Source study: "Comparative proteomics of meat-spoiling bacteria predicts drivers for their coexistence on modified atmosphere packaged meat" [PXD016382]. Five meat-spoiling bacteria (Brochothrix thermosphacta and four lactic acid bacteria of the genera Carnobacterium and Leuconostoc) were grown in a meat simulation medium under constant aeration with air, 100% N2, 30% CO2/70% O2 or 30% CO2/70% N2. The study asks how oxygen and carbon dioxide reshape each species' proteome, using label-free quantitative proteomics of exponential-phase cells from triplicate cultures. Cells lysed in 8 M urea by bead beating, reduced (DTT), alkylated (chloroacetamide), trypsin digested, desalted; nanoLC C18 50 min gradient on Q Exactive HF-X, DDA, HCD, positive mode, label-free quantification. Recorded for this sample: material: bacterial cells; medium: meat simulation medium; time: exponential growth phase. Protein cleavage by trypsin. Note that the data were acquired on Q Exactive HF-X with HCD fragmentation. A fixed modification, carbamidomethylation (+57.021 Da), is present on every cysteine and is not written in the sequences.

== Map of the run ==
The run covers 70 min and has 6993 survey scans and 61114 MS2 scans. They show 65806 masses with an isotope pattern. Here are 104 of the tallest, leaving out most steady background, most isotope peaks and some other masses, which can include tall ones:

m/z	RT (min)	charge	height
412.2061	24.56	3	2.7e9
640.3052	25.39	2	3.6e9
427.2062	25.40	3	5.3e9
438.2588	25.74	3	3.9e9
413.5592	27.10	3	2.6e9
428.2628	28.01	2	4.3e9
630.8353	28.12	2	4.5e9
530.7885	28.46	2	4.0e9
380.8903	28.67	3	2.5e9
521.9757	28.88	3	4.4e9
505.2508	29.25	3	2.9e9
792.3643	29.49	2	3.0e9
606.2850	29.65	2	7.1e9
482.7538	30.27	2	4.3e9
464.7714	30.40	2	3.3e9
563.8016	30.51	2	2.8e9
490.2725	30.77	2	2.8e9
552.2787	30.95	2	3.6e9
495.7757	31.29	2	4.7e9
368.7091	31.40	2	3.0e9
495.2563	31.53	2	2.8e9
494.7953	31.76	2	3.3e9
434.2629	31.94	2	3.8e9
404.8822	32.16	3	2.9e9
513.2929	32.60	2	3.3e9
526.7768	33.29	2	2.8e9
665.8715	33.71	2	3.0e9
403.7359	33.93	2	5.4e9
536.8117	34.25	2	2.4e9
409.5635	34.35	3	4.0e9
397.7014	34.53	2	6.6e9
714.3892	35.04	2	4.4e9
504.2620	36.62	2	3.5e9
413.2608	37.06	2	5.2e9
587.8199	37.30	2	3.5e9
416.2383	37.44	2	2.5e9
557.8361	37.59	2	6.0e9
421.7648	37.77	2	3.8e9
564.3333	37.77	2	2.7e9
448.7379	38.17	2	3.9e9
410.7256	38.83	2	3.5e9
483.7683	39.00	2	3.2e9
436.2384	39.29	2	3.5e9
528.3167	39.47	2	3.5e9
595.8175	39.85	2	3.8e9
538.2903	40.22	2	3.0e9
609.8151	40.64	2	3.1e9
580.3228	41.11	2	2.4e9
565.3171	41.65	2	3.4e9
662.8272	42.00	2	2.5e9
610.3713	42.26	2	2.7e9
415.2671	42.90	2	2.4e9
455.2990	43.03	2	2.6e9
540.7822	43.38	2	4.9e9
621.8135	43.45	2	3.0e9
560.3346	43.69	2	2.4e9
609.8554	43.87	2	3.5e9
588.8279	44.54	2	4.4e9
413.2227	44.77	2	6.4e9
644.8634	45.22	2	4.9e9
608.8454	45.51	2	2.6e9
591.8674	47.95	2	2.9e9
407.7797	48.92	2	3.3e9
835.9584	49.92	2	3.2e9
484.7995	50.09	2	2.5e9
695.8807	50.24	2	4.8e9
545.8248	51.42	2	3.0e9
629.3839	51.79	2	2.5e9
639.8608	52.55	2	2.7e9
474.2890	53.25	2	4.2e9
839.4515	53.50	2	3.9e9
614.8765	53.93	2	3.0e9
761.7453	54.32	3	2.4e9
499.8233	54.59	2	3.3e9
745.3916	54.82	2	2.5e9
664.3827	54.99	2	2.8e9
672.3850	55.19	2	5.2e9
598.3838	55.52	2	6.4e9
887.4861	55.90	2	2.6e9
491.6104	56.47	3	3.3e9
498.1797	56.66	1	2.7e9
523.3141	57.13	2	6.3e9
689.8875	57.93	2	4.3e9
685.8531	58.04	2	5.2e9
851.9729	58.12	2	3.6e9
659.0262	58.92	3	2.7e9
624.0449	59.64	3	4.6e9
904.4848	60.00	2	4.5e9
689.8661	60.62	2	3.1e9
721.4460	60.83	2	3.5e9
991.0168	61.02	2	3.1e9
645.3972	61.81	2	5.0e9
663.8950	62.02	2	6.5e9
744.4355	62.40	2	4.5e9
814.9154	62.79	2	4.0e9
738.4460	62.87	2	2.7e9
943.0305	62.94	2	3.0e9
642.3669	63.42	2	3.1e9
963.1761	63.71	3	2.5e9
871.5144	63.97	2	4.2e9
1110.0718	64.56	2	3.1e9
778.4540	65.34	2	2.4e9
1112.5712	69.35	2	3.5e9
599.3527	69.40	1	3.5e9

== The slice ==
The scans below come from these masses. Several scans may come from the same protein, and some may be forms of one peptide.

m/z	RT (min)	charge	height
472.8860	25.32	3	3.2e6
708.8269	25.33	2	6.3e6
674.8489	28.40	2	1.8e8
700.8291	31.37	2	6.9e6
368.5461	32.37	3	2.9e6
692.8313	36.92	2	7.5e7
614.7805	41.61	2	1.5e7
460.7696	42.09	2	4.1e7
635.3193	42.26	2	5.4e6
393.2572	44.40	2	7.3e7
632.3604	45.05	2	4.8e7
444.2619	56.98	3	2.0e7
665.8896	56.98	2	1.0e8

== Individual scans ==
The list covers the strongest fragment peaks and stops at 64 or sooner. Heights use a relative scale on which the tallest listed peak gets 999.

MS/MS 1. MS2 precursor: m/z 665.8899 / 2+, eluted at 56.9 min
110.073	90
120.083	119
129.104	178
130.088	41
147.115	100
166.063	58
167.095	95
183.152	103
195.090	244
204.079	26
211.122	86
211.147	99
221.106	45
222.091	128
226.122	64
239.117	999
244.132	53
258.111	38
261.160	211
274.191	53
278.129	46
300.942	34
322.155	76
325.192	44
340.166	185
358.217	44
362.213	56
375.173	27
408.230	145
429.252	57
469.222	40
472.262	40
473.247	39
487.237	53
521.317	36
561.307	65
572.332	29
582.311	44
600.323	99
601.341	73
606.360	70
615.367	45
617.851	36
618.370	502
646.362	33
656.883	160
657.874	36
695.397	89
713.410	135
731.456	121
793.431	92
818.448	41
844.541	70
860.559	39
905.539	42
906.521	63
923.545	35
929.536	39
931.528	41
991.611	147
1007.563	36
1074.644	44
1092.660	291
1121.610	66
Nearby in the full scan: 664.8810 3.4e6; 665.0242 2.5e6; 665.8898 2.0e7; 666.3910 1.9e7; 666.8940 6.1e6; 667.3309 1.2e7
Proposed sequence: THTFLLPLFNK
Match probability: 0.99
Competing matches: nothing close
From: DEAD-box ATP-dependent RNA helicase CshB (cshB, A0A2R8A1F1)
Fragment annotation:
b2: 239.12
y5: 618.37
y9: 1092.66
y2: 261.16
b3: 340.17
y1-H2O: 129.10
precursor-H2O 2+: 656.88
y8: 991.61
y3: 408.23
b6: 713.41
y6: 731.46
imm F: 120.08
internal-LP-CO: 183.15
y1: 147.12
b5: 600.32
internal-LP: 211.15
imm H: 110.07
b6-H2O: 695.40
a2: 211.12
b3-H2O: 322.16
y5-NH3: 601.34
y10-H2O 2+: 606.36
y7: 844.54
internal-TFL: 362.21
b4: 487.24
y2-NH3: 244.13
y10 2+: 615.37
b2-H2O: 221.11
b5-H2O: 582.31
y9-H2O: 1074.64
internal-PLF: 358.22
b8-H2O: 905.54
y1-NH3: 130.09
internal-PLFN: 472.26
b4-H2O: 469.22
y4: 521.32
b8: 923.55

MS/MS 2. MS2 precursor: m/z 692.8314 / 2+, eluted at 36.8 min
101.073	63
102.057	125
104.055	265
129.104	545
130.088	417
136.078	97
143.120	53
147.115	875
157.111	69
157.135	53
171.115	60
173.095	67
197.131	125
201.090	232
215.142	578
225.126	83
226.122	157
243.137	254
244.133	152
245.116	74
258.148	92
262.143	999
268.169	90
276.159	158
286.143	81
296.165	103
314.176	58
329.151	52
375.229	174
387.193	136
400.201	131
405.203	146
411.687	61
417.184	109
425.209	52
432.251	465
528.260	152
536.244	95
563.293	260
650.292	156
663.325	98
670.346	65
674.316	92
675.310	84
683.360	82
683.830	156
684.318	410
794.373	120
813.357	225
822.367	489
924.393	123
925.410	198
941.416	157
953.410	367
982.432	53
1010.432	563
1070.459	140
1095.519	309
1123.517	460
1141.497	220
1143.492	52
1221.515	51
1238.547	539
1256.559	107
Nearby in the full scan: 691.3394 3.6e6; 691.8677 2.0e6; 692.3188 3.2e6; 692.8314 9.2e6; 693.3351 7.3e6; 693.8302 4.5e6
Proposed sequence: RNEQYMMGLDK
Match probability: 0.99
Competing matches: nothing close
From: DUF1129 domain-containing protein (MX635_09080, A0AAW8R9U6)
Fragment annotation:
y2: 262.14
y1: 147.12
b8: 1010.43
y1-H2O: 129.10
b10: 1238.55
b6: 822.37
y4: 432.25
b9: 1123.52
y1-NH3: 130.09
precursor-NH3 2+: 684.32
b7: 953.41
a9: 1095.52
imm M: 104.06
y5: 563.29
a7: 925.41
y3: 375.23
precursor-H2O 2+: 683.83
y2-H2O: 244.13
b4: 528.26
b3: 400.20
imm E: 102.06
a6: 794.37
internal-MGLD: 417.18
imm Y: 136.08
internal-GLD: 286.14
y2-NH3: 245.12
imm Q: 101.07
b6 2+: 411.69
internal-GL: 171.12
internal-GL-CO: 143.12
a8: 982.43
b10-NH3: 1221.52

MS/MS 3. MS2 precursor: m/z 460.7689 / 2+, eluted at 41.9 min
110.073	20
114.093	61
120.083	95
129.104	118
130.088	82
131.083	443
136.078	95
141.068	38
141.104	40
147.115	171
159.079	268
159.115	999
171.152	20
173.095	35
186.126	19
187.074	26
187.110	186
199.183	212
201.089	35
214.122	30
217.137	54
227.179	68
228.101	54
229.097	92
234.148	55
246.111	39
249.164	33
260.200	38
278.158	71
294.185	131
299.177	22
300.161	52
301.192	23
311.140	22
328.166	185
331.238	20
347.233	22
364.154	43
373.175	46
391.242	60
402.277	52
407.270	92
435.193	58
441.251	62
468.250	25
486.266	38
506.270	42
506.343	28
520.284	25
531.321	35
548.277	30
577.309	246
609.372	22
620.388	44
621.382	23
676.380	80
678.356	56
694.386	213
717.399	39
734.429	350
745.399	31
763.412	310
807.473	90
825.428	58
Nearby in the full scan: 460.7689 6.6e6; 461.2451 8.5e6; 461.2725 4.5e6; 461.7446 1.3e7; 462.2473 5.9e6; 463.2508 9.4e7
Proposed sequence: SVNNVLFK
Match probability: 0.99
Competing matches: nothing close
From: DUF1456 family protein (MX635_12745, A0AAW8RC70)
Fragment annotation:
a2: 159.12
y6: 734.43
b2: 187.11
internal-VNN: 328.17
y1: 147.12
y2: 294.19
y1-H2O: 129.10
imm F: 120.08
y3: 407.27
y1-NH3: 130.09
internal-NNVL: 441.25
y5: 620.39
y6-NH3: 717.40
y4: 506.34
Further peaks fit a co-eluting peptide: SASVADLMK, charge 2, m/z 461.25; its peaks: b2 159.08, b3 246.11, y2 278.16, y3 391.24, y4 506.27, y5 577.31, y6 676.38, y7 763.41

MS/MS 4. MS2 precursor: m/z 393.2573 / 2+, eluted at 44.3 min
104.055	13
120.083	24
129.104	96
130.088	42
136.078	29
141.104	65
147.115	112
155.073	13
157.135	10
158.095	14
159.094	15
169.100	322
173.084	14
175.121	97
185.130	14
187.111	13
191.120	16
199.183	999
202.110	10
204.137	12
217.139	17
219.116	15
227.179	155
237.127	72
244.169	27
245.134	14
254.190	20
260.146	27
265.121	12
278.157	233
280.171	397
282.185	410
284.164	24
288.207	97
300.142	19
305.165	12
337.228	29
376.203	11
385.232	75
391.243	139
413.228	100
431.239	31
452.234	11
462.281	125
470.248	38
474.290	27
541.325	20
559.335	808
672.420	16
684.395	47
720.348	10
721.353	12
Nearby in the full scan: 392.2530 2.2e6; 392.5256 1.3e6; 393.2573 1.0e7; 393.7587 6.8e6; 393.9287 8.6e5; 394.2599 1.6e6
Proposed sequence: LIPAIMK
Match probability: 0.99
Competing matches: nothing close
From: DEAD-box ATP-dependent RNA helicase CshB (cshB, A0A2R8A1F1)
Fragment annotation:
a2: 199.18
y5: 559.34
internal-IPA: 282.19
y5 2+: 280.17
internal-PA: 169.10
y2: 278.16
b2: 227.18
y3: 391.24
y4: 462.28
y1: 147.12
internal-PAIM: 413.23
y1-H2O: 129.10
internal-PA-CO: 141.10
y1-NH3: 130.09
y2-H2O: 260.15
internal-IM-CO: 217.14
y6: 672.42
internal-IM: 245.13
internal-AI: 185.13
imm M: 104.06
internal-AI-CO: 157.14

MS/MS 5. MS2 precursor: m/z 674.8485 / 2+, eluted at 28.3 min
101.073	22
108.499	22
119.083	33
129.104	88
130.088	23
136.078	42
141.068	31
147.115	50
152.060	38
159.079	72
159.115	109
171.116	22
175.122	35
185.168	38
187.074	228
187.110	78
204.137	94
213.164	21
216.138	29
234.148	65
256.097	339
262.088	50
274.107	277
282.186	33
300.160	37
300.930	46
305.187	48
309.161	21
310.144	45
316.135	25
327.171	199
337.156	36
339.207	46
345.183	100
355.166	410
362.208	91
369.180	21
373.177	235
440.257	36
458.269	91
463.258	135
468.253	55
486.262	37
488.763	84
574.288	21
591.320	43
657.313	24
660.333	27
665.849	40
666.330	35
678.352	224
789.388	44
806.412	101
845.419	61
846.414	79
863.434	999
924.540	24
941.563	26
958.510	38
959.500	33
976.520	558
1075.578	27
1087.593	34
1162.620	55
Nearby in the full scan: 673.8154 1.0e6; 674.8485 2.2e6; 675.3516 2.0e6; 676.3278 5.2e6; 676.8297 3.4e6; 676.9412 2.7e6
Proposed sequence: GESVIGQSQTGTGK
Match probability: 0.99
Competing matches: nothing close
From: DEAD-box ATP-dependent RNA helicase CshB (cshB, A0A2R8A1F1)
Fragment annotation:
y9: 863.43
y10: 976.52
b4-H2O: 355.17
b3-H2O: 256.10
b3: 274.11
b4: 373.18
b2: 187.07
y7: 678.35
y5: 463.26
y8: 806.41
y4-NH3: 345.18
y2: 204.14
a5: 458.27
y4: 362.21
y1-H2O: 129.10
y10 2+: 488.76
y9-NH3: 846.41
y2-NH3: 187.11
a2: 159.08
y9-H2O: 845.42
b5-H2O: 468.25
y12: 1162.62
y1: 147.12
y3: 305.19
y8-NH3: 789.39
y6: 591.32
precursor-H2O 2+: 665.85
internal-VI-CO: 185.17
y10-H2O: 958.51
b5: 486.26
precursor-NH3 2+: 666.33
y10-NH3: 959.50
y1-NH3: 130.09
internal-IG: 171.12
imm Q: 101.07
internal-VI: 213.16
y6-NH3: 574.29

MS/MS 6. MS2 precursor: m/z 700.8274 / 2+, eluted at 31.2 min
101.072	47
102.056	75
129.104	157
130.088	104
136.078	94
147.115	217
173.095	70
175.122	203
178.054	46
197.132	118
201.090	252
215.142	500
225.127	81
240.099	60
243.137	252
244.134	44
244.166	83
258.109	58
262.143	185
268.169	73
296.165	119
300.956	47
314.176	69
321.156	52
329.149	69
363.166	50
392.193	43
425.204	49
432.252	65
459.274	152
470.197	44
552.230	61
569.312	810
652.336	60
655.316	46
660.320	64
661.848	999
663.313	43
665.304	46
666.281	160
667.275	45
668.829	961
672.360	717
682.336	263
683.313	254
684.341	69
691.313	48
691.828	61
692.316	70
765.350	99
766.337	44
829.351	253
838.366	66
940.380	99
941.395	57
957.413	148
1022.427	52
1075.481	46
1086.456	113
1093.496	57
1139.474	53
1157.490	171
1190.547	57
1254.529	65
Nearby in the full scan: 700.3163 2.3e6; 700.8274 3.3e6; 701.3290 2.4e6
Compared with scan 2, the neutral mass is about 15.99 Da heavier. Shared peaks include scan 2's y1, y2 and y4. Shifted by that mass: scan 2's b6 to 838.37, b10 to 1254.53.
Proposed sequence: RNEQYM[Oxidation]MGLDK
Match probability: 0.80
Competing matches: RNEQYMM[Oxidation]GLDK, probability 0.05
From: DUF1129 domain-containing protein (MX635_09080, A0AAW8R9U6)
Fragment annotation (first sequence):
precursor-CH4SO 2+: 668.83
y1: 147.12
y2: 262.14
y1-H2O: 129.10
y1-NH3: 130.09
imm Y: 136.08
imm E: 102.06
precursor-NH3 2+: 692.32
b6: 838.37
y4: 432.25
b10: 1254.53
precursor-H2O 2+: 691.83
b10-CH4SO: 1190.55
b5: 691.31
imm Q: 101.07
y2-H2O: 244.13
Further peaks fit a co-eluting peptide: ELAEQYNM[Oxidation]EEK, charge 2, m/z 700.32; its peaks: b2 243.14, b3 314.18, y5 666.28, y6 829.35, y7 957.41, y8 1086.46, y9 1157.49

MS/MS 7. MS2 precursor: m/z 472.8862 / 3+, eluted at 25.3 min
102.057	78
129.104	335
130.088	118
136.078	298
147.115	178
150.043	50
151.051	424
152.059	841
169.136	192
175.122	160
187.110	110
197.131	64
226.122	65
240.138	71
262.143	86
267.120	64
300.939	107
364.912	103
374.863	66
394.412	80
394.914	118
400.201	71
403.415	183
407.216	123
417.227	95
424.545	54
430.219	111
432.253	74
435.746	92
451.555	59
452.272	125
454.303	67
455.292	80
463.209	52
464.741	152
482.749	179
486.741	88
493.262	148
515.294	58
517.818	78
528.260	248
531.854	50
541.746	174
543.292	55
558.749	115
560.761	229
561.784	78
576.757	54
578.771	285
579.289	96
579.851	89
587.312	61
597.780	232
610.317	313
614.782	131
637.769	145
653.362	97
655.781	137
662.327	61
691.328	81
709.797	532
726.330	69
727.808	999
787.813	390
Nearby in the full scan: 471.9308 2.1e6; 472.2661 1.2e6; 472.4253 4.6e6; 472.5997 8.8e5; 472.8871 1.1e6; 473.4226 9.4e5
Compared with scan 2, this peptide measures about 31.99 Da heavier. Shared peaks include that scan's b3, b4, y1, y2 and y4.
Proposed sequence: RNEQYM[Oxidation]M[Oxidation]GLDK
Match probability: 0.90
Competing matches: nothing close
From: DUF1129 domain-containing protein (MX635_09080, A0AAW8R9U6)
Fragment annotation:
y1-H2O: 129.10
imm Y: 136.08
b4: 528.26
y1: 147.12
y1-NH3: 130.09
y5: 579.29
y2: 262.14
b5: 691.33
imm E: 102.06
y4: 432.25
b3: 400.20
y6: 726.33
y6-CH4SO: 662.33
precursor-CH4SO 3+: 451.56
y5-CH4SO: 515.29

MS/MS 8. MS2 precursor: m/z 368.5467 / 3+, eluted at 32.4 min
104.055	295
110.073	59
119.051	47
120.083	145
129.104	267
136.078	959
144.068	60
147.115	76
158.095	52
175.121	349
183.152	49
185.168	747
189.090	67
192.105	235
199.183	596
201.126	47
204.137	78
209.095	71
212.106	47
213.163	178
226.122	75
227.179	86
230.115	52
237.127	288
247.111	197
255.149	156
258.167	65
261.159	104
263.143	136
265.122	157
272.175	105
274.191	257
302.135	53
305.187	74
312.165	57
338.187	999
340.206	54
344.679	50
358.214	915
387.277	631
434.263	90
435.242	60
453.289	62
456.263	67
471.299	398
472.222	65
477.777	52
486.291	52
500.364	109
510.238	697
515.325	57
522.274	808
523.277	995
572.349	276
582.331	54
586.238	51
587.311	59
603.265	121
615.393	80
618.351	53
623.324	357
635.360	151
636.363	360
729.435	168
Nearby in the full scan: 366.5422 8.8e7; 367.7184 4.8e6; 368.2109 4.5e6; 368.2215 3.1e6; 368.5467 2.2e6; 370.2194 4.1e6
Proposed sequence: MNKNDILVR selected as M+1
Match probability: 0.99
Competing matches: nothing close
From: DUF1456 family protein (MX635_12745, A0AAW8RC70)
Fragment annotation:
y3: 387.28
y1: 175.12
imm M: 104.06
y2: 274.19
y6: 729.44
b5: 603.27
y4: 500.36
y5: 615.39
b5 2+: 302.14
y8 2+: 486.29
y1-NH3: 158.10
y8-NH3 2+: 477.78
b5-NH3: 586.24

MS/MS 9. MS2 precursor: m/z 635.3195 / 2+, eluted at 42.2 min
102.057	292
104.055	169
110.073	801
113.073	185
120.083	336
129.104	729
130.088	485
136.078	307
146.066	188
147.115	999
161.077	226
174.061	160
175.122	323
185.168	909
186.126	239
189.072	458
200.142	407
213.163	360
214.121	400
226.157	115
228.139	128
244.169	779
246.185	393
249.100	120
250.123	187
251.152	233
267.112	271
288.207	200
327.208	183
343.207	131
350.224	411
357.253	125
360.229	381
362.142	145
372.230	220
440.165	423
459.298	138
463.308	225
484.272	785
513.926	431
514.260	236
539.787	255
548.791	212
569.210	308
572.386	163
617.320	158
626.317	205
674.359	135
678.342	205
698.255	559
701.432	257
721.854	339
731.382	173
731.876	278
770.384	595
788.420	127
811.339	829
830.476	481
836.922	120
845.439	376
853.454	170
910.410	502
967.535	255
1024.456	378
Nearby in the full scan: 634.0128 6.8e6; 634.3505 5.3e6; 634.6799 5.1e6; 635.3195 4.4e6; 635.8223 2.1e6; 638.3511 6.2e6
Proposed sequence: [Acetyl]-MEHEELVNVK
Match probability: 0.99
Competing matches: nothing close
From: DUF1129 domain-containing protein (MX635_09080, A0AAW8R9U6)
Fragment annotation:
y1: 147.12
internal-LV-CO: 185.17
b6: 811.34
imm H: 110.07
y8 2+: 484.27
y1-H2O: 129.10
b5: 698.26
b7: 910.41
y1-NH3: 130.09
y7: 830.48
b3: 440.17
internal-VN: 214.12
y2: 246.19
y3: 360.23
b8: 1024.46
internal-LV: 213.16
b4: 569.21
imm E: 102.06
internal-EH: 267.11
y6: 701.43
y8: 967.54
y9-H2O 2+: 539.79
internal-VN-CO: 186.13
y9 2+: 548.79
precursor-H2O 2+: 626.32
a1: 146.07
internal-LVN: 327.21
imm M: 104.06
y5: 572.39
b1: 174.06
y4: 459.30
internal-EH-H2O: 249.10

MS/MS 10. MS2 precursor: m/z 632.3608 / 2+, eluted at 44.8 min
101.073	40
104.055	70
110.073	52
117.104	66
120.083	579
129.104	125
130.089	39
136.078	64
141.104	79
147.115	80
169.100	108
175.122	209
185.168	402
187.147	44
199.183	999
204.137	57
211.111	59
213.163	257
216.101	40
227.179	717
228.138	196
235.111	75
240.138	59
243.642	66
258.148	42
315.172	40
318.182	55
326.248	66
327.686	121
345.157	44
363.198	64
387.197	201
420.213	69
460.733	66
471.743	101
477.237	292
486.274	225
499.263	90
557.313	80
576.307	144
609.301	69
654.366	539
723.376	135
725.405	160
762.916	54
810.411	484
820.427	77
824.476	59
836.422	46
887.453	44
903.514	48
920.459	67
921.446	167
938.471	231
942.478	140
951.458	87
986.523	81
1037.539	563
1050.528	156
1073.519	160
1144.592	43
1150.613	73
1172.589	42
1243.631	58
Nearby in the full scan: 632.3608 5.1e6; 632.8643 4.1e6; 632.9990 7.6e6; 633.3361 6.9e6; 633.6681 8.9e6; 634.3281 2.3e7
Proposed sequence: IIVQSFVGGTDK
Match probability: 0.99
Competing matches: nothing close
From: DEAD-box ATP-dependent RNA helicase CshB (cshB, A0A2R8A1F1)
Fragment annotation:
a2: 199.18
b2: 227.18
imm F: 120.08
y10: 1037.54
y8: 810.41
internal-IV-CO: 185.17
y5: 477.24
internal-IV: 213.16
y9: 938.47
internal-VQ: 228.14
y9-NH3: 921.45
y6: 576.31
y7: 723.38
y1-H2O: 129.10
y1: 147.12
internal-SF: 235.11
y4: 420.21
y9-H2O: 920.46
y9-H2O 2+: 460.73
b3: 326.25
internal-QS: 216.10
imm Q: 101.07
internal-VQS: 315.17
y1-NH3: 130.09
Further peaks fit a co-eluting peptide: SGLDGIRNEMVAPAPVDR, charge 3, m/z 633.00; its peaks: y1 175.12, b3 258.15, y4 486.27, y5 557.31, y6 654.37, y7 725.41, y8 824.48, b9 942.48, b10 1073.52, b11 1172.59, b12 1243.63

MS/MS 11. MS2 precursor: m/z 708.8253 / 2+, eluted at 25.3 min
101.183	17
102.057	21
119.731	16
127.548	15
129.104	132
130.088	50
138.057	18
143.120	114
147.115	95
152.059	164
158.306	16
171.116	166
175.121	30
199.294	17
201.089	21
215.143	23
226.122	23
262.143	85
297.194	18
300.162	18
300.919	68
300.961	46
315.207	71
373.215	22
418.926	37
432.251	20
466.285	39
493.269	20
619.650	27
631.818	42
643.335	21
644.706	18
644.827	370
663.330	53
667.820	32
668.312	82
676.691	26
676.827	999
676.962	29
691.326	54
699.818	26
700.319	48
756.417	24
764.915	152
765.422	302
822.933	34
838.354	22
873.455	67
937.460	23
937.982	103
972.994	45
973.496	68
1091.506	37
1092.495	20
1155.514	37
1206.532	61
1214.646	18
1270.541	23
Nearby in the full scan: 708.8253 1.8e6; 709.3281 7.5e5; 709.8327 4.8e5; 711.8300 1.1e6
The same neutral mass as scan 7, in a different charge state and at about the same time. The peaks in common include scan 7's b5, y1, y2 and y4.
Proposed sequence: RNEQYM[Oxidation]M[Oxidation]GLDK
Match probability: 0.90
Competing matches: nothing close
From: DUF1129 domain-containing protein (MX635_09080, A0AAW8R9U6)
Fragment annotation:
precursor-CH4SO 2+: 676.83
y1-H2O: 129.10
y1: 147.12
y2: 262.14
b10-CH4SO: 1206.53
b5: 691.33
a5: 663.33
y1-NH3: 130.09
precursor-NH3 2+: 700.32
b9: 1155.51
b9-CH4SO: 1091.51
precursor-H2O 2+: 699.82
b10: 1270.54
b6: 838.35
imm E: 102.06
y4: 432.25

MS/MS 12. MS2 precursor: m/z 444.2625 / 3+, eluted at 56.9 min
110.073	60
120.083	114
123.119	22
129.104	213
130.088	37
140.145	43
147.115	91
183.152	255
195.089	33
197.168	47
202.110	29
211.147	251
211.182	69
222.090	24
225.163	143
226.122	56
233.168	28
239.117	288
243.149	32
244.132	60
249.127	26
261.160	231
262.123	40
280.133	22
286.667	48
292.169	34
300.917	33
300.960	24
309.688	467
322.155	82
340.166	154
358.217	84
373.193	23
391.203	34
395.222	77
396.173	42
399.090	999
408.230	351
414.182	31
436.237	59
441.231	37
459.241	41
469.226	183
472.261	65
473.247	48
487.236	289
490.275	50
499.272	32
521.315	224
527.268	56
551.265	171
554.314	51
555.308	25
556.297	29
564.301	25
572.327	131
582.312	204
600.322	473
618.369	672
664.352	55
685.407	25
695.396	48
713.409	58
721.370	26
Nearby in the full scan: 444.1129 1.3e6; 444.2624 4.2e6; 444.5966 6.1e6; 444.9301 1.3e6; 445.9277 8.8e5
The same neutral mass as scan 1, at another charge and at about the same time. The peaks in common include that scan's b4, b5, b6, y1, y2, y3, y4 and y5.
Proposed sequence: THTFLLPLFNK
Match probability: 0.99
Competing matches: nothing close
From: DEAD-box ATP-dependent RNA helicase CshB (cshB, A0A2R8A1F1)
Fragment annotation:
y5: 618.37
b5: 600.32
y5 2+: 309.69
y3: 408.23
b4: 487.24
b2: 239.12
internal-LP-CO: 183.15
internal-LP: 211.15
y2: 261.16
y4: 521.32
y1-H2O: 129.10
b5-H2O: 582.31
b4-H2O: 469.23
b3: 340.17
a5: 572.33
imm F: 120.08
y1: 147.12
internal-PLF: 358.22
b3-H2O: 322.16
internal-PLFN: 472.26
y2-NH3: 244.13
imm H: 110.07
b6: 713.41
b6-H2O: 695.40
a4: 459.24
internal-FN: 262.12
y1-NH3: 130.09
y3-NH3: 391.20
internal-HTFL: 499.27
y2-H2O: 243.15
internal-TF: 249.13

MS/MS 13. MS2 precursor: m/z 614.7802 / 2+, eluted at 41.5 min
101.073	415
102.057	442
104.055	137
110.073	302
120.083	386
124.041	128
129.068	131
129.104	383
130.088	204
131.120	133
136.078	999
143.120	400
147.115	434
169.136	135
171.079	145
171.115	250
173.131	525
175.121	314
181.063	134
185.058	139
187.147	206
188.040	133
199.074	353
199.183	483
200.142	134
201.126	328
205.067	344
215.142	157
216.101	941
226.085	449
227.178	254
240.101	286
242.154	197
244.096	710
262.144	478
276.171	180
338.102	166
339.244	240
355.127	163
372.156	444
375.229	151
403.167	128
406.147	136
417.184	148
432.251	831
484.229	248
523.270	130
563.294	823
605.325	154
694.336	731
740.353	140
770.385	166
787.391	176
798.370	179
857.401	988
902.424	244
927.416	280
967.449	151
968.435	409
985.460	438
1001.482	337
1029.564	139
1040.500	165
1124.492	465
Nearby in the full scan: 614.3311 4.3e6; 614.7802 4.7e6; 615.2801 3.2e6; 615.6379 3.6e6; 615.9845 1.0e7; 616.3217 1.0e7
Against scan 2, the neutral mass is about 156.10 Da lighter. Recurring here: scan 2's y1, y2, y3, y4 and y5. Shifted by that mass: that scan's b3 to 244.10 (b2 here), b4 to 372.16 (b3 here).
Proposed sequence: NEQYMMGLDK
Match probability: 0.99
Competing matches: nothing close
From: DUF1129 domain-containing protein (MX635_09080, A0AAW8R9U6)
Fragment annotation:
imm Y: 136.08
y7: 857.40
a2: 216.10
y4: 432.25
y5: 563.29
y6: 694.34
b2: 244.10
y2: 262.14
b2-H2O: 226.09
b3: 372.16
imm E: 102.06
y8: 985.46
y1: 147.12
imm Q: 101.07
y8-NH3: 968.44
internal-GL-CO: 143.12
y1-H2O: 129.10
internal-GL: 171.12
y8-H2O 2+: 484.23
y1-NH3: 130.09
b3-NH3: 355.13
y8-H2O: 967.45
y3: 375.23
internal-MGLD: 417.18
imm M: 104.06

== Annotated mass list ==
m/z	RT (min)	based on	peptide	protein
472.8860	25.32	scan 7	RNEQYM[Oxidation]M[Oxidation]GLDK	DUF1129 domain-containing protein (A0AAW8R9U6)
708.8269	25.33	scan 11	RNEQYM[Oxidation]M[Oxidation]GLDK	DUF1129 domain-containing protein (A0AAW8R9U6)
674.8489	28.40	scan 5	GESVIGQSQTGTGK	cshB
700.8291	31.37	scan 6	RNEQYM[Oxidation]MGLDK (site uncertain)	DUF1129 domain-containing protein (A0AAW8R9U6)
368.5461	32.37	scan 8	MNKNDILVR selected as M+1	DUF1456 family protein (A0AAW8RC70)
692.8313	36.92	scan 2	RNEQYMMGLDK	DUF1129 domain-containing protein (A0AAW8R9U6)
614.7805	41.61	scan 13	NEQYMMGLDK	DUF1129 domain-containing protein (A0AAW8R9U6)
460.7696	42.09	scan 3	SVNNVLFK	DUF1456 family protein (A0AAW8RC70)
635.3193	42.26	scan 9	[Acetyl]-MEHEELVNVK	DUF1129 domain-containing protein (A0AAW8R9U6)
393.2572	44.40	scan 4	LIPAIMK	cshB
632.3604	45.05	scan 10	IIVQSFVGGTDK	cshB
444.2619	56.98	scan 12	THTFLLPLFNK	cshB
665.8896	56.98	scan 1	THTFLLPLFNK	cshB

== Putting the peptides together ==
- Scans 1, 4, 5, 10 and 12: 4 peptides of DEAD-box ATP-dependent RNA helicase CshB (cshB, A0A2R8A1F1). These scans cover residues 33-64 and 102-113 of its 449 residues.
- Scans 2, 6, 7, 9, 11 and 13: 3 peptides of DUF1129 domain-containing protein (MX635_09080, A0AAW8R9U6). These scans cover residues 1-10 and 23-33 of its 229 residues.
- Scans 3 and 8: 2 peptides of DUF1456 family protein (MX635_12745, A0AAW8RC70). These scans cover residues 1-9 and 105-112 of its 174 residues.